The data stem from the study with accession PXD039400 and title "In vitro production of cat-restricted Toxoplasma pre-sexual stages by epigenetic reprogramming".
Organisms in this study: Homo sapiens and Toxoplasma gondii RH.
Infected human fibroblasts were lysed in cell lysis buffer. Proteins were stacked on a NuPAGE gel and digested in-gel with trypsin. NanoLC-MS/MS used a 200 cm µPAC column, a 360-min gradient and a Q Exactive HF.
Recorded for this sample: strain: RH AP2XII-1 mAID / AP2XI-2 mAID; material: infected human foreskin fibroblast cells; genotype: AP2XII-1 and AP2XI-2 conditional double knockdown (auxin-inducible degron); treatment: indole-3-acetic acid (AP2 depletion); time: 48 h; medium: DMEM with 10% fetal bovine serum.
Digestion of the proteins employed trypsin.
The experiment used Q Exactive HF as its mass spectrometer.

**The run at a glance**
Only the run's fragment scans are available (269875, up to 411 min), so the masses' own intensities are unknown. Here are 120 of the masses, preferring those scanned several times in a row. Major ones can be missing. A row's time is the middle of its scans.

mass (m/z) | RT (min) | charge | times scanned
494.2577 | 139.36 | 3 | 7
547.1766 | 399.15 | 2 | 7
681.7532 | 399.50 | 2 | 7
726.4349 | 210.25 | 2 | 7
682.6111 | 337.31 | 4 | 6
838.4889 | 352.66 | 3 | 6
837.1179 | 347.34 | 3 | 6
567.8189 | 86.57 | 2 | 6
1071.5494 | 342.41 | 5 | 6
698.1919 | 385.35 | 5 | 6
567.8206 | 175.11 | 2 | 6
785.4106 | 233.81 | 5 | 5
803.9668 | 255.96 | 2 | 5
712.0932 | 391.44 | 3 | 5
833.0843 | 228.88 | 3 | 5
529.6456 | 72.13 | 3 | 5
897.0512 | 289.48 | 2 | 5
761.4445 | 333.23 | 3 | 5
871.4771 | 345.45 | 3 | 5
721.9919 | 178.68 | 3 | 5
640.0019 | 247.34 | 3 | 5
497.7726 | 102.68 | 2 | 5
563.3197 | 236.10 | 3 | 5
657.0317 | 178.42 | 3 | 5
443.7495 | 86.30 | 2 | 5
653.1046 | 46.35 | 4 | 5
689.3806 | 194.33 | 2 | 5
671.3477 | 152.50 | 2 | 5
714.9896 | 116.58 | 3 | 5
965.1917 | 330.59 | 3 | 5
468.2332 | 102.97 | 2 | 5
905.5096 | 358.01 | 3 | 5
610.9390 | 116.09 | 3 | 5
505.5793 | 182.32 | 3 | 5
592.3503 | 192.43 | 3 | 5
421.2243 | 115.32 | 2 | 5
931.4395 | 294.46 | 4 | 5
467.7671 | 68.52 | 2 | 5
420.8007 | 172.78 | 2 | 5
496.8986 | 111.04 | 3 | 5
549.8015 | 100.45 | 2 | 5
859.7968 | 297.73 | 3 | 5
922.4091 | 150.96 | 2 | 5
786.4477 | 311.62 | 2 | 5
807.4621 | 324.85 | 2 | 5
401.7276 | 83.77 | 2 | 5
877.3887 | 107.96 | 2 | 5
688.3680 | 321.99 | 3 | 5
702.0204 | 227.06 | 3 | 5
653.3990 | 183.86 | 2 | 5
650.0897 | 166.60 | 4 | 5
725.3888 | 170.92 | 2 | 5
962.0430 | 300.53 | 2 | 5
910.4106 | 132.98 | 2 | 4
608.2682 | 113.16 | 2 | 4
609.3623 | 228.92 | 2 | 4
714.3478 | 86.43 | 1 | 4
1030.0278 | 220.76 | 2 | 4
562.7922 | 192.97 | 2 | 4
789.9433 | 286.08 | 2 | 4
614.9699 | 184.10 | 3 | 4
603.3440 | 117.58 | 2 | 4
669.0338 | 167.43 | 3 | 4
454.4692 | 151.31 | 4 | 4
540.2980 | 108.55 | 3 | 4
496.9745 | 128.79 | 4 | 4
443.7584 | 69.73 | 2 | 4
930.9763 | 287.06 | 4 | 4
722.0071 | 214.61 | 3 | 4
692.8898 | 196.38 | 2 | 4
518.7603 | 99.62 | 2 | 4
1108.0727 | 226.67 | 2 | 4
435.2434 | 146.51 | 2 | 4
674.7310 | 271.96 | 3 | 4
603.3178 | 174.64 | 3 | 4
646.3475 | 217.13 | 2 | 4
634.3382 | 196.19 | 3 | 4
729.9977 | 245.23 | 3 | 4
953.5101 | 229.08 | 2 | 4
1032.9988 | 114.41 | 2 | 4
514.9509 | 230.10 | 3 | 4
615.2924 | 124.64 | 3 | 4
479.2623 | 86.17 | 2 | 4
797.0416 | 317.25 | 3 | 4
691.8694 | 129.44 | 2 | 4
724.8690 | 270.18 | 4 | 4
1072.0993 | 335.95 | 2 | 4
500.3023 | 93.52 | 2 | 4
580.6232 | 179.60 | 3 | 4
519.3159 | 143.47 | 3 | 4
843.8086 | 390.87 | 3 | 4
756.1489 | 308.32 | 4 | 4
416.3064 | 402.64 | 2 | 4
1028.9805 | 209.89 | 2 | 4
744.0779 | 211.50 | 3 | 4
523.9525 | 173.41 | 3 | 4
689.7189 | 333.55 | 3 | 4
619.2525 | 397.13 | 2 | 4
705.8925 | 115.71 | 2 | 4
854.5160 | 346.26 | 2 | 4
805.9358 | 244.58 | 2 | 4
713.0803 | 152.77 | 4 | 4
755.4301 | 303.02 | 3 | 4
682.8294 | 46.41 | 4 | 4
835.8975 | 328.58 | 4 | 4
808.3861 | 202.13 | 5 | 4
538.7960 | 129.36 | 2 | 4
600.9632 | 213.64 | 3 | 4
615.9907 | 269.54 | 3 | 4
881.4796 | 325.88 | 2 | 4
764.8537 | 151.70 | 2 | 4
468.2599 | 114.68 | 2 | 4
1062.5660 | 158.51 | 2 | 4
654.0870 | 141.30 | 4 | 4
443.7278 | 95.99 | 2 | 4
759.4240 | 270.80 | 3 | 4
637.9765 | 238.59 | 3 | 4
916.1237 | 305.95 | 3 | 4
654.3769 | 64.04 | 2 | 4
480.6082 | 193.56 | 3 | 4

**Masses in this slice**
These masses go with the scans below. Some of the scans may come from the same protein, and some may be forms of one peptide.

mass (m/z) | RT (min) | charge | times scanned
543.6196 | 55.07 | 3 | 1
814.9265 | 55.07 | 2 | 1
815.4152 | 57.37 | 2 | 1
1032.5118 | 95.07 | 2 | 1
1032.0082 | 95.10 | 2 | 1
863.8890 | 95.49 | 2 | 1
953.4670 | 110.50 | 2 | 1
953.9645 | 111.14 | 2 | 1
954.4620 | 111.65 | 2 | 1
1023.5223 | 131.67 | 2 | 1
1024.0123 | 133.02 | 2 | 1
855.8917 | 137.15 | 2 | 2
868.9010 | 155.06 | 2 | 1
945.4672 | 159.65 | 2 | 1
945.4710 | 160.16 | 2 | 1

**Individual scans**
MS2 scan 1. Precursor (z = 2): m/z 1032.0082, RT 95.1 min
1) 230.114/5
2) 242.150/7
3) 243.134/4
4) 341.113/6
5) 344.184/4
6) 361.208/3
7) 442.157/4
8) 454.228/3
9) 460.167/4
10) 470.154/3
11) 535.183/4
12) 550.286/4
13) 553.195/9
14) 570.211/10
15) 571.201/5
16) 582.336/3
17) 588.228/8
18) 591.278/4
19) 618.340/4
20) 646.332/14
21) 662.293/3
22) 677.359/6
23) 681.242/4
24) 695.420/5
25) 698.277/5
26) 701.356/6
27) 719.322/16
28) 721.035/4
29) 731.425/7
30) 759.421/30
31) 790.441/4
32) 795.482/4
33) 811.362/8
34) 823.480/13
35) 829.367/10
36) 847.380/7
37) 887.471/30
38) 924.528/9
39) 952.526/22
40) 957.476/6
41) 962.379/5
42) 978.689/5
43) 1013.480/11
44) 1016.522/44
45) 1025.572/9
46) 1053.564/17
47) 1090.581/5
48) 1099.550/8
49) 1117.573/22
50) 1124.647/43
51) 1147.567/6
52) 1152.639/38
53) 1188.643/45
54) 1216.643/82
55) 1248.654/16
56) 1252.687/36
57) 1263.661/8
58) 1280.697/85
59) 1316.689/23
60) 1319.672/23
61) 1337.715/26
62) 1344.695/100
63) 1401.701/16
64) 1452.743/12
Peaks accounted for: 230.114 internal TQ, 242.150 y2-H2O, 243.134 y2-NH3, 344.184 y3-NH3, 361.208 y3, 550.286 b9-H2O²⁺, 582.336 b5-CH4SO, 618.340 a5, 646.332 b5, 662.293 y6, 695.420 b6-CH4SO, 701.356 b12²⁺, 719.322 y7, 731.425 a6, 759.421 b6, 823.480 b7-CH4SO, 829.367 y8-H2O, 847.380 y8, 887.471 b7, 952.526 b8-CH4SO, 1016.522 b8, 1053.564 b9-CH4SO, 1099.550 b9-H2O, 1117.573 b9, 1152.639 b10-CH4SO, 1188.643 a10, 1216.643 b10, 1280.697 b11-CH4SO, 1337.715 b12-CH4SO, 1344.695 b11, 1401.701 b12, 1452.743 b13-CH4SO
Proposed sequence: RTM[Oxidation]QLLQETVQGN[Deamidated]GETQL, probability 90%
Source protein: cAMP-dependent protein kinase (TGRH88_021190, Q1JSD9, Toxoplasma gondii)

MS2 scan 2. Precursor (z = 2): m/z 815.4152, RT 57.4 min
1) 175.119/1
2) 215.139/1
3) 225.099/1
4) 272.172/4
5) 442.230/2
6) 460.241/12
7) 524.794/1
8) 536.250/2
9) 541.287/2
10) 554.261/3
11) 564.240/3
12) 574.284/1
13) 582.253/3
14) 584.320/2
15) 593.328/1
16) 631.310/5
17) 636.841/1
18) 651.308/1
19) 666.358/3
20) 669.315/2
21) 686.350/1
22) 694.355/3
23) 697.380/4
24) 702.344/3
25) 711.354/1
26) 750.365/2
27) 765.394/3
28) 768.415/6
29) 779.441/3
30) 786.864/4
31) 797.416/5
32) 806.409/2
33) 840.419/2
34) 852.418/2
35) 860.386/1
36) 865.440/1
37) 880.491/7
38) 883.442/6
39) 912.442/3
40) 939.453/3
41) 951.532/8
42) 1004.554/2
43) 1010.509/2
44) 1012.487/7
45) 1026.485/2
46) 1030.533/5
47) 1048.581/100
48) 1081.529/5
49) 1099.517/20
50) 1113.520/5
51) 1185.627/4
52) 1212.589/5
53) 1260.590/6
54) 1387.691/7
Peaks accounted for: 175.119 y1, 215.139 a2, 225.099 internal SH, 524.794 y9²⁺, 554.261 a5, 564.240 b5-H2O, 582.253 b5, 584.320 y10-H2O²⁺, 593.328 y10²⁺, 636.841 y11²⁺, 666.358 y5, 694.355 y12²⁺, 750.365 y13-NH3²⁺, 779.441 y6, 806.409 precursor-H2O²⁺, 880.491 y7, 951.532 y8, 1048.581 y9, 1387.691 y12
Proposed sequence: LEN[Deamidated]SHPATLYQTVR, probability 99%
Source protein: cAMP-dependent protein kinase (TGRH88_021190, Q1JSD9, Toxoplasma gondii)

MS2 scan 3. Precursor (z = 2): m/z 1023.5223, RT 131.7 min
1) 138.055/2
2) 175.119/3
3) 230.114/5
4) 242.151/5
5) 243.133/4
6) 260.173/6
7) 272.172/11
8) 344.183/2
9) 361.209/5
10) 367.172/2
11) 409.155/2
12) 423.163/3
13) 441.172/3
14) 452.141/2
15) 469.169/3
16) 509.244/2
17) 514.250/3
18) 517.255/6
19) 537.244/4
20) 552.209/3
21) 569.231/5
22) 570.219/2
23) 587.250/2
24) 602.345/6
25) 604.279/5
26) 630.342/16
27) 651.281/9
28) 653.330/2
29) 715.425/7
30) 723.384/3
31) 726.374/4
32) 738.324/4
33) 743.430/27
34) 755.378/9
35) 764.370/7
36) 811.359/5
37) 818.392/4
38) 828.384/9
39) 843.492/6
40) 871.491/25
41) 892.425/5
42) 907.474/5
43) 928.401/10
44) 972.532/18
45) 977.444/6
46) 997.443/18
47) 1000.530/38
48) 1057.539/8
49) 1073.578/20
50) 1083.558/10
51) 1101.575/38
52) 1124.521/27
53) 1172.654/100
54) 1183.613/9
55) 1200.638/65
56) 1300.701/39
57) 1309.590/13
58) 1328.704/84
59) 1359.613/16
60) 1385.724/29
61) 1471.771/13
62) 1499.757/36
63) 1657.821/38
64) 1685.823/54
Peaks accounted for: 230.114 internal TQ, 242.151 y2-H2O, 243.133 y2-NH3, 344.183 y3-NH3, 361.209 y3, 517.255 b4, 602.345 a5, 630.342 b5, 715.425 a6, 743.430 b6, 828.384 y8-H2O, 843.492 a7, 871.491 b7, 972.532 a8, 1000.530 b8, 1073.578 a9, 1083.558 b9-H2O, 1101.575 b9, 1172.654 a10, 1183.613 b10-NH3, 1200.638 b10, 1300.701 a11, 1328.704 b11, 1385.724 b12, 1471.771 a13, 1499.757 b13, 1657.821 y15, 1685.823 b15
Proposed sequence: RTMQLLQETVQGNGETQL, probability 99%
Source protein: cAMP-dependent protein kinase (TGRH88_021190, Q1JSD9, Toxoplasma gondii)

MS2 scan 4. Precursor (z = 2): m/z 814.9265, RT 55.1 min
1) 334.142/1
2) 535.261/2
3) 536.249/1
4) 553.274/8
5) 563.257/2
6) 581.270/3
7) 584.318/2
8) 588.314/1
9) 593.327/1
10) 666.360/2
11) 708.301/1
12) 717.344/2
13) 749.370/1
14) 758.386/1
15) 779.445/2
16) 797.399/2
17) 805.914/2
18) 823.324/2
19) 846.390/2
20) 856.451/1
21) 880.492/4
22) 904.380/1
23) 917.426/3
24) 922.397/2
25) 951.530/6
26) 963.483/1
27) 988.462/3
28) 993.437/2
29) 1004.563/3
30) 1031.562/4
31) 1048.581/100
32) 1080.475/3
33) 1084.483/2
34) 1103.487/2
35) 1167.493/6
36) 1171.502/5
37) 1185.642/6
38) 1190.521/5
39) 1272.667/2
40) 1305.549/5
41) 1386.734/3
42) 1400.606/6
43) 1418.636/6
Relative to scan 2, this peptide measures about 0.98 Da lighter. The peaks in common include scan 2's y5, y6, y7, y8, y9 and y10²⁺. Moved by the same mass: scan 2's b5 to 581.270.
Peaks accounted for: 553.274 a5, 563.257 b5-H2O, 581.270 b5, 584.318 y10-H2O²⁺, 593.327 y10²⁺, 666.360 y5, 758.386 y13²⁺, 779.445 y6, 805.914 precursor-H2O²⁺, 880.492 y7, 951.530 y8, 963.483 b9, 1031.562 y9-NH3, 1048.581 y9, 1185.642 y10, 1272.667 y11
Proposed sequence: LENSHPATLYQTVR, probability 99%
Source protein: cAMP-dependent protein kinase (TGRH88_021190, Q1JSD9, Toxoplasma gondii)

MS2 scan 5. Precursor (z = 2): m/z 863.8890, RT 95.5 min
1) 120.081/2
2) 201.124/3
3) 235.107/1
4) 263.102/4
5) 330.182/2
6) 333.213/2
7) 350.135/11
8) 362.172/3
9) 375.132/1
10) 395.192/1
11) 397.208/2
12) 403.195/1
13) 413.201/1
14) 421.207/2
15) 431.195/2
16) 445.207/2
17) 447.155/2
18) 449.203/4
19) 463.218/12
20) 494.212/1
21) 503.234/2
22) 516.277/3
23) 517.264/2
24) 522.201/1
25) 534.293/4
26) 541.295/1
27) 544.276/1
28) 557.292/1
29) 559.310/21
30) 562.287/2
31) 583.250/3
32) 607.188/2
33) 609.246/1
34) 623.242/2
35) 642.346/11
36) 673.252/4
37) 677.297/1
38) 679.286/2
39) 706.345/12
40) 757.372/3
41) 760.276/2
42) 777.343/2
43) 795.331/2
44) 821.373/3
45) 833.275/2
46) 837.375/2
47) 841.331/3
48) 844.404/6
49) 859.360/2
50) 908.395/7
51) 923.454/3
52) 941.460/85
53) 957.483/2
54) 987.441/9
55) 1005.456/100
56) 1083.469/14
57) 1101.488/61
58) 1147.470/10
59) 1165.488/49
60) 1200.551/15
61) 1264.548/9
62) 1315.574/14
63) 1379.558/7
Peaks accounted for: 120.081 F immonium, 201.124 b2, 235.107 internal SF, 263.102 internal FD, 330.182 b3-H2O, 333.213 y3, 350.135 internal SFD, 362.172 internal FDV, 375.132 internal DVC[Carbamidomethyl], 413.201 internal PESV, 445.207 b4-H2O, 447.155 internal PSDM[Oxidation], 449.203 internal SFDV, 463.218 b4, 503.234 y9²⁺, 522.201 internal FDVC[Carbamidomethyl], 534.293 a5, 541.295 y5-H2O, 544.276 b5-H2O, 559.310 y5, 562.287 b5, 583.250 y10²⁺, 642.346 y6-CH4SO, 673.252 internal PSDM[Oxidation]PE, 706.345 y6, 757.372 y7-CH4SO, 821.373 y7, 844.404 y8-CH4SO, 908.395 y8, 941.460 y9-CH4SO, 987.441 y9-H2O, 1005.456 y9, 1101.488 y10-CH4SO, 1147.470 y10-H2O, 1165.488 y10, 1200.551 y11-CH4SO, 1264.548 y11
Proposed sequence: LSFDVC[Carbamidomethyl]PSDM[Oxidation]PESVK, probability 99%
Source protein: cAMP-dependent protein kinase (TGRH88_021190, Q1JSD9, Toxoplasma gondii)

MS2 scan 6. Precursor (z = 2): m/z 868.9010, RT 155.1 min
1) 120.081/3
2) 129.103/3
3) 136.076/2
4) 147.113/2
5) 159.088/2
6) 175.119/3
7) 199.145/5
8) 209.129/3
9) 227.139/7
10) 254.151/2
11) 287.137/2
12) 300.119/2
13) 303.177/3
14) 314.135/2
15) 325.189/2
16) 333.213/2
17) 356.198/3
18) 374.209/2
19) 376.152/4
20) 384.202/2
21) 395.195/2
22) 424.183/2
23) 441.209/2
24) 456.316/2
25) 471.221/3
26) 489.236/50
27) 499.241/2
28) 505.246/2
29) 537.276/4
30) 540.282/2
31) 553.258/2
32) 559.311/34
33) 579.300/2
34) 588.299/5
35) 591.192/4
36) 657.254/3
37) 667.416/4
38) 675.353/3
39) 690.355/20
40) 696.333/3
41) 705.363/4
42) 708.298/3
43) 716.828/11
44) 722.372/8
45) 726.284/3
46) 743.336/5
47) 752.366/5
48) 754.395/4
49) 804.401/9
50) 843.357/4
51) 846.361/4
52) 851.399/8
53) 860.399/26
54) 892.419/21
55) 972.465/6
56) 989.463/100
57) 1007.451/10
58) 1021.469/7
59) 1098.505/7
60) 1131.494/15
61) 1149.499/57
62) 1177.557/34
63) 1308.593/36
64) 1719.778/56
Peaks accounted for: 120.081 F immonium, 129.103 y1-H2O, 147.113 y1, 199.145 a2, 209.129 b2-H2O, 227.139 b2, 300.119 internal PSD, 314.135 internal PES, 333.213 y3, 356.198 b3-H2O, 374.209 b3, 471.221 b4-H2O, 489.236 b4, 559.311 y5, 588.299 b5, 657.254 internal PSDMPE, 690.355 y6, 892.419 y8, 989.463 y9, 1131.494 y10-H2O, 1149.499 y10
Proposed sequence: [Delta:H(2)C(2)]-LSFDVC[Carbamidomethyl]PSDMPESVK, probability 90%
Source protein: cAMP-dependent protein kinase (TGRH88_021190, Q1JSD9, Toxoplasma gondii)

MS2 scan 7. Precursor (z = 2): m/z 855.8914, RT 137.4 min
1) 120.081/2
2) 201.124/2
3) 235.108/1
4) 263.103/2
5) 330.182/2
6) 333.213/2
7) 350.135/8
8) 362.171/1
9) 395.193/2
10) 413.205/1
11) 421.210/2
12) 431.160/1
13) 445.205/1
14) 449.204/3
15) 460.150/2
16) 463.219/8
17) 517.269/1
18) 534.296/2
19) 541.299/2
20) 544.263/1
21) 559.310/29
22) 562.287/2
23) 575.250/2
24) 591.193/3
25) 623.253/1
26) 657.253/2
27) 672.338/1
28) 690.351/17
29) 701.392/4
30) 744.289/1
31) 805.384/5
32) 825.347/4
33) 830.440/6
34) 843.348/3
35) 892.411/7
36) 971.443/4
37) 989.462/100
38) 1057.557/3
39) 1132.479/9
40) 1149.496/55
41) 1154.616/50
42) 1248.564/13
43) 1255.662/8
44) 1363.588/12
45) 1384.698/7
Relative to scan 5, the neutral mass is about 16.00 Da lighter. Recurring here: that scan's b2, b4, b5, y3 and y5. Shifted by that mass: scan 5's y6 to 690.351, y7 to 805.384, y8 to 892.411, y9 to 989.462, y10 to 1149.496.
Peaks accounted for: 120.081 F immonium, 201.124 b2, 235.108 internal SF, 263.103 internal FD, 330.182 b3-H2O, 333.213 y3, 350.135 internal SFD, 362.171 internal FDV, 413.205 internal PESV, 431.160 internal PSDM, 445.205 b4-H2O, 449.204 internal SFDV, 460.150 internal C[Carbamidomethyl]PSD, 463.219 b4, 534.296 a5, 541.299 y5-H2O, 559.310 y5, 562.287 b5, 575.250 y10²⁺, 657.253 internal PSDMPE, 672.338 y6-H2O, 690.351 y6, 805.384 y7, 892.411 y8, 971.443 y9-H2O, 989.462 y9, 1132.479 y10-NH3, 1149.496 y10, 1248.564 y11, 1363.588 y12
Proposed sequence: LSFDVC[Carbamidomethyl]PSDMPESVK, probability 99%
Source protein: cAMP-dependent protein kinase (TGRH88_021190, Q1JSD9, Toxoplasma gondii)

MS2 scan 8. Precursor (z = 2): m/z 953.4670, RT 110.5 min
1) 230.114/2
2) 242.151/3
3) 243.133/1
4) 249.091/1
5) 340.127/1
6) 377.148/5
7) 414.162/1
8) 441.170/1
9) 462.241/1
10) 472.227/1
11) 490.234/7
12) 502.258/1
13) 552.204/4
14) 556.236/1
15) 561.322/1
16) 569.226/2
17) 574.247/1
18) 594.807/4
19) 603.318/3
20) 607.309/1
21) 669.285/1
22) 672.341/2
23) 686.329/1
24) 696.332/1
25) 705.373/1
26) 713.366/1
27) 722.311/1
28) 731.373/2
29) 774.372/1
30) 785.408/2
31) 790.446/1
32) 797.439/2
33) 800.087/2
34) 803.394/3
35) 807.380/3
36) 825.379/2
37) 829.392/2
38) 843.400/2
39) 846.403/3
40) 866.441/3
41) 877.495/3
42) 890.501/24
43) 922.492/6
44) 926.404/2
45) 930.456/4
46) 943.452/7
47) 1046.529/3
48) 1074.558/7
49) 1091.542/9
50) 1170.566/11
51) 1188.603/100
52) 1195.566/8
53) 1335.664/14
Relative to scan 3, this peptide measures about 140.11 Da lighter. Shifted by that mass: scan 3's b4 to 377.148 (b3 here), b5 to 490.234 (b4 here), b6 to 603.318 (b5 here), b7 to 731.373 (b6 here), b11 to 1188.603 (b10 here).
Peaks accounted for: 230.114 internal TQ, 242.151 y2-H2O, 243.133 y2-NH3, 249.091 b2, 377.148 b3, 462.241 a4, 472.227 b4-H2O, 490.234 b4, 603.318 b5, 713.366 b6-H2O, 731.373 b6, 843.400 b7-NH3, 846.403 y8, 943.452 b8-H2O, 1046.529 y10, 1170.566 b10-H2O, 1188.603 b10
Proposed sequence: TM[Oxidation]QLLQETVQGNGETQL, probability 99%
Source protein: cAMP-dependent protein kinase (TGRH88_021190, Q1JSD9, Toxoplasma gondii)

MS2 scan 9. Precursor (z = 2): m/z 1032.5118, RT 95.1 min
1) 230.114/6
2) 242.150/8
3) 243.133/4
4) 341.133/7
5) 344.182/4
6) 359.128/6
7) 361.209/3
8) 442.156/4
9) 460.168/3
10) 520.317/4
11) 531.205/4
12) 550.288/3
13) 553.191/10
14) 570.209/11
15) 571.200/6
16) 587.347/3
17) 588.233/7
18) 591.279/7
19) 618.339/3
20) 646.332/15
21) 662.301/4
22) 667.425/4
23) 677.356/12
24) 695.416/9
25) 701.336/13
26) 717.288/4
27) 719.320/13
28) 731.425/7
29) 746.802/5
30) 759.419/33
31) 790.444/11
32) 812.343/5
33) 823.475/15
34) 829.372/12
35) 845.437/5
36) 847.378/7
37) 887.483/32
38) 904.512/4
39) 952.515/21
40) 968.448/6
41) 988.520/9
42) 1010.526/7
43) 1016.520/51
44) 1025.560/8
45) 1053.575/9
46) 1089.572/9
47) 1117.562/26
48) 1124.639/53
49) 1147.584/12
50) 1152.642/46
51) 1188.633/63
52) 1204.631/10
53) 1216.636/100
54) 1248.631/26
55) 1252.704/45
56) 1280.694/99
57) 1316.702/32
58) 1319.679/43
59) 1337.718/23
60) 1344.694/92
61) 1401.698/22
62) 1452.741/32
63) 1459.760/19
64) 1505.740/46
Peaks accounted for: 242.150 y2-H2O, 243.133 y2-NH3, 344.182 y3-NH3, 361.209 y3, 550.288 b9-H2O²⁺, 618.339 a5, 646.332 b5, 662.301 y6, 695.416 b6-CH4SO, 719.320 y7, 731.425 a6, 759.419 b6, 823.475 b7-CH4SO, 829.372 y8-H2O, 847.378 y8, 887.483 b7, 952.515 b8-CH4SO, 988.520 a8, 1016.520 b8, 1053.575 b9-CH4SO, 1089.572 a9, 1117.562 b9, 1152.642 b10-CH4SO, 1188.633 a10, 1216.636 b10, 1280.694 b11-CH4SO, 1316.702 a11, 1337.718 b12-CH4SO, 1344.694 b11, 1452.741 b13-CH4SO
Proposed sequence: RTM[Oxidation]QLLQETVQGN[Deamidated]GETQL via the M+1 peak, probability 90%
Source protein: cAMP-dependent protein kinase (TGRH88_021190, Q1JSD9, Toxoplasma gondii)

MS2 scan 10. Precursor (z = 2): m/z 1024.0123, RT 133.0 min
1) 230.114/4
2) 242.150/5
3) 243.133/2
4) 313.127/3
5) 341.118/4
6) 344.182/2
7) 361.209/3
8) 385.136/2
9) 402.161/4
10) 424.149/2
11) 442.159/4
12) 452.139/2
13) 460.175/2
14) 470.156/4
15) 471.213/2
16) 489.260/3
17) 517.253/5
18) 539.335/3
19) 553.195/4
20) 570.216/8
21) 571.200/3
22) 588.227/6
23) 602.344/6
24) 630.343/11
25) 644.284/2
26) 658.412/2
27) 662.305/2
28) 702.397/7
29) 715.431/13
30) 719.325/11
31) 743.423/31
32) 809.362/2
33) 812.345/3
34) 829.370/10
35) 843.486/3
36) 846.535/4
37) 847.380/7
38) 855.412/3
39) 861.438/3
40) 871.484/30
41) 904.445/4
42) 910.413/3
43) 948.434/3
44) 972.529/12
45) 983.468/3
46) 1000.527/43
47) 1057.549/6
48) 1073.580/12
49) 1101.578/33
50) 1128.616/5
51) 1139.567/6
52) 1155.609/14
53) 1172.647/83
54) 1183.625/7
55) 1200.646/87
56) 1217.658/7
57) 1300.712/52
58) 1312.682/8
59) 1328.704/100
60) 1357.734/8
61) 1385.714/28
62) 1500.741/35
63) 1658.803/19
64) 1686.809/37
Compared with scan 3, this peptide measures about 0.98 Da heavier. Recurring here: scan 3's b6, b7, b8, b9, b10, b11, b12 and y3. Shifted by that mass: scan 3's b13 to 1500.741, b15 to 1686.809, y15 to 1658.803.
Peaks accounted for: 230.114 internal TQ, 242.150 y2-H2O, 243.133 y2-NH3, 344.182 y3-NH3, 361.209 y3, 489.260 a4, 517.253 b4, 602.344 a5, 630.343 b5, 644.284 y6-H2O, 662.305 y6, 715.431 a6, 719.325 y7, 743.423 b6, 829.370 y8-H2O, 843.486 a7, 847.380 y8, 871.484 b7, 972.529 a8, 1000.527 b8, 1073.580 a9, 1101.578 b9, 1172.647 a10, 1183.625 b10-NH3, 1200.646 b10, 1300.712 a11, 1328.704 b11, 1357.734 a12, 1385.714 b12, 1500.741 b13, 1658.803 y15, 1686.809 b15
Proposed sequence: RTMQLLQETVQGN[Deamidated]GETQL, probability 99%
Source protein: cAMP-dependent protein kinase (TGRH88_021190, Q1JSD9, Toxoplasma gondii)

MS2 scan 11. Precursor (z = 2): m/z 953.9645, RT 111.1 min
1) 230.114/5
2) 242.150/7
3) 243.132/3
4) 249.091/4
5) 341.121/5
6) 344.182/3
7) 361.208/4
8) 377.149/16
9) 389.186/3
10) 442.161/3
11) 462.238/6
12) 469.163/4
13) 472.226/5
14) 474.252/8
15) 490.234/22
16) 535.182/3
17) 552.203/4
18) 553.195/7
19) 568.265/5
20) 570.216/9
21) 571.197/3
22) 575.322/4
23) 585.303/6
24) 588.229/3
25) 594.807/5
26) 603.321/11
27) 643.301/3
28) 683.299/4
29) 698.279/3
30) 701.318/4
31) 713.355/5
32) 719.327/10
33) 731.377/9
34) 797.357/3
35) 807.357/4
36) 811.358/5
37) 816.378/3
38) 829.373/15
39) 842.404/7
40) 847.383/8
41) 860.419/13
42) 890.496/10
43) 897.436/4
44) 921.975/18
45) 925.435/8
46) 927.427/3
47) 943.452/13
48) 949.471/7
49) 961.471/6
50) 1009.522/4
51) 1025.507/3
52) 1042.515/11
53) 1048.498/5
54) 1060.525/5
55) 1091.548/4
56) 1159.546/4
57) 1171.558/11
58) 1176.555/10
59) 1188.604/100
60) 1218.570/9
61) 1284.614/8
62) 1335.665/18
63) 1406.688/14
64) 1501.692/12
Against scan 8, the neutral mass is about 1.00 Da heavier. Shared peaks include scan 8's b2, b3, b4, b5, b6 and b10. Moved by the same mass: that scan's y8 to 847.383.
Peaks accounted for: 230.114 internal TQ, 242.150 y2-H2O, 243.132 y2-NH3, 249.091 b2, 344.182 y3-NH3, 361.208 y3, 377.149 b3, 389.186 internal M[Oxidation]QL, 462.238 a4, 472.226 b4-H2O, 490.234 b4, 575.322 a5, 585.303 b5-H2O, 603.321 b5, 701.318 y7-H2O, 713.355 b6-H2O, 719.327 y7, 731.377 b6, 829.373 y8-H2O, 842.404 b7-H2O, 847.383 y8, 860.419 b7, 943.452 b8-H2O, 961.471 b8, 1042.515 b9-H2O, 1060.525 b9, 1171.558 b10-NH3, 1176.555 y11, 1188.604 b10
Proposed sequence: TM[Oxidation]QLLQETVQGN[Deamidated]GETQL, probability 95%
Source protein: cAMP-dependent protein kinase (TGRH88_021190, Q1JSD9, Toxoplasma gondii)

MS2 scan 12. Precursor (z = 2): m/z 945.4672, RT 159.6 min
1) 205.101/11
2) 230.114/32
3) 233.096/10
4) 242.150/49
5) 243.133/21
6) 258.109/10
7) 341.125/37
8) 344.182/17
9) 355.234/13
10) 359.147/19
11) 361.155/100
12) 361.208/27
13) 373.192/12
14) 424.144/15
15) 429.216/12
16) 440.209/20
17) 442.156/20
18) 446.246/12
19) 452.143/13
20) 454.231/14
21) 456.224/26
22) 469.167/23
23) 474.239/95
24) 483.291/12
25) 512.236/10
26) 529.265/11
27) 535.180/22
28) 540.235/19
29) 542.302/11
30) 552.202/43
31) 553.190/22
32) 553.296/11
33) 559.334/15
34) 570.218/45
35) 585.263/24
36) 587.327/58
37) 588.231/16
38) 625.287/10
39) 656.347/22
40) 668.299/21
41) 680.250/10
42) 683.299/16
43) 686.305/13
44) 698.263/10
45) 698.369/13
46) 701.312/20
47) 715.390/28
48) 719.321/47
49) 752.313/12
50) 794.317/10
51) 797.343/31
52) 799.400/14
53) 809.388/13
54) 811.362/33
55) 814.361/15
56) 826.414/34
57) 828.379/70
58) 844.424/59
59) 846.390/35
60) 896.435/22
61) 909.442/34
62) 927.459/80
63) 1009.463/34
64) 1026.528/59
Against scan 8, the neutral mass is about 16.00 Da lighter. Recurring here: scan 8's y8. Moved by the same mass: that scan's b2 to 233.096, b3 to 361.155, b4 to 474.239, b5 to 587.327.
Peaks accounted for: 205.101 a2, 230.114 internal TQ, 233.096 b2, 242.150 y2-H2O, 243.133 y2-NH3, 258.109 internal QE, 344.182 y3-NH3, 355.234 internal QLL, 361.155 b3, 361.208 y3, 373.192 internal MQL, 446.246 a4, 456.224 b4-H2O, 474.239 b4, 483.291 internal QLLQ, 529.265 y5-H2O, 587.327 b5, 701.312 y7-NH3, 826.414 b7-H2O, 828.379 y8-H2O, 844.424 b7, 846.390 y8, 927.459 b8-H2O, 1026.528 b9-H2O
Proposed sequence: TMQLLQETVQGNGETQL, probability 99%
Source protein: cAMP-dependent protein kinase (TGRH88_021190, Q1JSD9, Toxoplasma gondii)

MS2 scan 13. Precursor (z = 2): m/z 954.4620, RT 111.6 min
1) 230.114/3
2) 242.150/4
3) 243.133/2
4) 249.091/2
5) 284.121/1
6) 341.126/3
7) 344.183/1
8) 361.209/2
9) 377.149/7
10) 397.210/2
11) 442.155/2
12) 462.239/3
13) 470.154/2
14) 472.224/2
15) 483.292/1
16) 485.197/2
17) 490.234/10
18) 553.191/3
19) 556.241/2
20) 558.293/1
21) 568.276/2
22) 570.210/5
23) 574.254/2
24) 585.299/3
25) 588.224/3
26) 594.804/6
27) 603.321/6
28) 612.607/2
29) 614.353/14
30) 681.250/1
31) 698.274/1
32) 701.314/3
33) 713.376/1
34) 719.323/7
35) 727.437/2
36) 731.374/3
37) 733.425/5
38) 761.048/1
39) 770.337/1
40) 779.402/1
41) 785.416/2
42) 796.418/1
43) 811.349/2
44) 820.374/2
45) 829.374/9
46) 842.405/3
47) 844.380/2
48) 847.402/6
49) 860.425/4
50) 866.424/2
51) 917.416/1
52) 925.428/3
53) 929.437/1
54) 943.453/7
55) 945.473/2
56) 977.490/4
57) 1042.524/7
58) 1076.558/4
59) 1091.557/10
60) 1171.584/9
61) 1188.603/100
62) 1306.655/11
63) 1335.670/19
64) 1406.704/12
Peaks accounted for: 230.114 internal TQ, 242.150 y2-H2O, 243.133 y2-NH3, 249.091 b2, 344.183 y3-NH3, 361.209 y3, 377.149 b3, 462.239 a4, 472.224 b4-H2O, 483.292 internal QLLQ, 490.234 b4, 585.299 b5-H2O, 603.321 b5, 701.314 y7-H2O, 713.376 b6-H2O, 719.323 y7, 731.374 b6, 796.418 b7-CH4SO, 829.374 y8-H2O, 842.405 b7-H2O, 860.425 b7, 929.437 y9-NH3, 943.453 b8-H2O, 1042.524 b9-H2O, 1171.584 b10-NH3, 1188.603 b10
Proposed sequence: TM[Oxidation]QLLQETVQGN[Deamidated]GETQL via the M+1 peak, probability 90%
Source protein: cAMP-dependent protein kinase (TGRH88_021190, Q1JSD9, Toxoplasma gondii)

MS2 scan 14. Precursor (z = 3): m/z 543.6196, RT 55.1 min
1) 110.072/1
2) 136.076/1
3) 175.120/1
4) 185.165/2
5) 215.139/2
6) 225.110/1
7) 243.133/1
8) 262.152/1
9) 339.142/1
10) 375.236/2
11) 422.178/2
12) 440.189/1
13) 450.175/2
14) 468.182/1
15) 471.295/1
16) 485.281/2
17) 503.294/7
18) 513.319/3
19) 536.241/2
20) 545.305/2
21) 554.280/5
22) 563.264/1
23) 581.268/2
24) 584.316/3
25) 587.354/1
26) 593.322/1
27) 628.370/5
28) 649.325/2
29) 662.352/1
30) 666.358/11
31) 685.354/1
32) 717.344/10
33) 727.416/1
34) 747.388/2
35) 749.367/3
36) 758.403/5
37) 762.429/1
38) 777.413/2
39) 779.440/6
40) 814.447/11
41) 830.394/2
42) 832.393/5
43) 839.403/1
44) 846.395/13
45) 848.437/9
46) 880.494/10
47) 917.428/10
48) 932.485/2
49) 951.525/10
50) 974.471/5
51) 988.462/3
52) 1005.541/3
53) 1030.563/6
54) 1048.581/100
The same neutral mass as scan 4, at another charge and at about the same time. Shared peaks include that scan's b5, y5, y6, y7, y8, y9 and y10²⁺.
Peaks accounted for: 110.072 H immonium, 136.076 Y immonium, 175.120 y1, 215.139 a2, 243.133 b2, 339.142 internal NSH, 375.236 y3, 468.182 internal ENSH, 485.281 y4-H2O, 503.294 y4, 563.264 b5-H2O, 581.268 b5, 584.316 y10-H2O²⁺, 593.322 y10²⁺, 649.325 y5-NH3, 666.358 y5, 685.354 y12-NH3²⁺, 749.367 b7, 779.440 y6, 832.393 b8-H2O, 880.494 y7, 951.525 y8, 1030.563 y9-H2O, 1048.581 y9
Proposed sequence: LENSHPATLYQTVR, probability 99%
Source protein: cAMP-dependent protein kinase (TGRH88_021190, Q1JSD9, Toxoplasma gondii)
Probable second peptide in the scan: IVLDSDAAEYGGHQR, charge 3, m/z 544.27; its peaks: 554.280 y5, 717.344 y6, 917.428 y8, 988.462 y9

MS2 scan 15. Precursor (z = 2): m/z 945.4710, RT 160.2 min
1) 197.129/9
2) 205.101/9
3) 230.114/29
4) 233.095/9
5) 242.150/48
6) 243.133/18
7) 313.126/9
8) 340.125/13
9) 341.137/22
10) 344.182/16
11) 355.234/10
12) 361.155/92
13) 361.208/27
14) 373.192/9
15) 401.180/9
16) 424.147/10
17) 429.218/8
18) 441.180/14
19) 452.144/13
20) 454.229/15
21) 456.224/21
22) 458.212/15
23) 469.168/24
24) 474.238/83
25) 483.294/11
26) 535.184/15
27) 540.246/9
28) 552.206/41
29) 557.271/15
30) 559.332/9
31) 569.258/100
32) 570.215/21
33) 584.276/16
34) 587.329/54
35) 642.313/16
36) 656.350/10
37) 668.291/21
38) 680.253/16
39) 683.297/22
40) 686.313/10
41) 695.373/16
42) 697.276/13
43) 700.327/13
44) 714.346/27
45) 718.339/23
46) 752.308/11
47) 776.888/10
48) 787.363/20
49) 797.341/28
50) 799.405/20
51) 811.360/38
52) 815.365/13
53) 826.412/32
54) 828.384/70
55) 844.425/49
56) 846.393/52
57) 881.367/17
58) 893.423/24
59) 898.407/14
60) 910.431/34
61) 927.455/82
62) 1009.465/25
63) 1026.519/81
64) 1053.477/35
The same precursor as scan 12. The peaks in common include scan 12's b2, b3, b4, b5, b7, y3 and y8.
Peaks accounted for: 205.101 a2, 230.114 internal TQ, 233.095 b2, 242.150 y2-H2O, 243.133 y2-NH3, 344.182 y3-NH3, 355.234 internal QLL, 361.155 b3, 361.208 y3, 373.192 internal MQL, 456.224 b4-H2O, 474.238 b4, 483.294 internal QLLQ, 559.332 a5, 587.329 b5, 700.327 y7-H2O, 718.339 y7, 826.412 b7-H2O, 828.384 y8-H2O, 844.425 b7, 846.393 y8, 927.455 b8-H2O
Proposed sequence: TMQLLQETVQGNGETQL, probability 99%
Source protein: cAMP-dependent protein kinase (TGRH88_021190, Q1JSD9, Toxoplasma gondii)

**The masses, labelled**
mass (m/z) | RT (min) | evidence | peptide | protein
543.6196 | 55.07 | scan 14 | LENSHPATLYQTVR | cAMP-dependent protein kinase (Q1JSD9)
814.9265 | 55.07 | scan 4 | LENSHPATLYQTVR | cAMP-dependent protein kinase (Q1JSD9)
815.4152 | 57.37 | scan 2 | LEN[Deamidated]SHPATLYQTVR | cAMP-dependent protein kinase (Q1JSD9)
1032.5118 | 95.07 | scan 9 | RTM[Oxidation]QLLQETVQGN[Deamidated]GETQL via the M+1 peak | cAMP-dependent protein kinase (Q1JSD9)
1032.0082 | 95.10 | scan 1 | RTM[Oxidation]QLLQETVQGN[Deamidated]GETQL | cAMP-dependent protein kinase (Q1JSD9)
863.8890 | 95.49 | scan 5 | LSFDVC[Carbamidomethyl]PSDM[Oxidation]PESVK | cAMP-dependent protein kinase (Q1JSD9)
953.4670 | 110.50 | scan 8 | TM[Oxidation]QLLQETVQGNGETQL | cAMP-dependent protein kinase (Q1JSD9)
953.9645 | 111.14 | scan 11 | TM[Oxidation]QLLQETVQGN[Deamidated]GETQL | cAMP-dependent protein kinase (Q1JSD9)
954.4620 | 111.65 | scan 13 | TM[Oxidation]QLLQETVQGN[Deamidated]GETQL via the M+1 peak | cAMP-dependent protein kinase (Q1JSD9)
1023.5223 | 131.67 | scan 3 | RTMQLLQETVQGNGETQL | cAMP-dependent protein kinase (Q1JSD9)
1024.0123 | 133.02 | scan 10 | RTMQLLQETVQGN[Deamidated]GETQL | cAMP-dependent protein kinase (Q1JSD9)
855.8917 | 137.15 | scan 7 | LSFDVC[Carbamidomethyl]PSDMPESVK | cAMP-dependent protein kinase (Q1JSD9)
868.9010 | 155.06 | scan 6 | [Delta:H(2)C(2)]-LSFDVC[Carbamidomethyl]PSDMPESVK | cAMP-dependent protein kinase (Q1JSD9)
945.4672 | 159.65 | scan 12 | TMQLLQETVQGNGETQL | cAMP-dependent protein kinase (Q1JSD9)
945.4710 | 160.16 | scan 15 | TMQLLQETVQGNGETQL | cAMP-dependent protein kinase (Q1JSD9)

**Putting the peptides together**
- Scans 1, 2, 3, 4, 5, 6, 7, 8, 9, 10, 11, 12, 13, 14 and 15: 4 peptides of cAMP-dependent protein kinase (TGRH88_021190, Q1JSD9, Toxoplasma gondii). These scans cover residues 493-506, 512-526 and 554-571 of its 571 residues.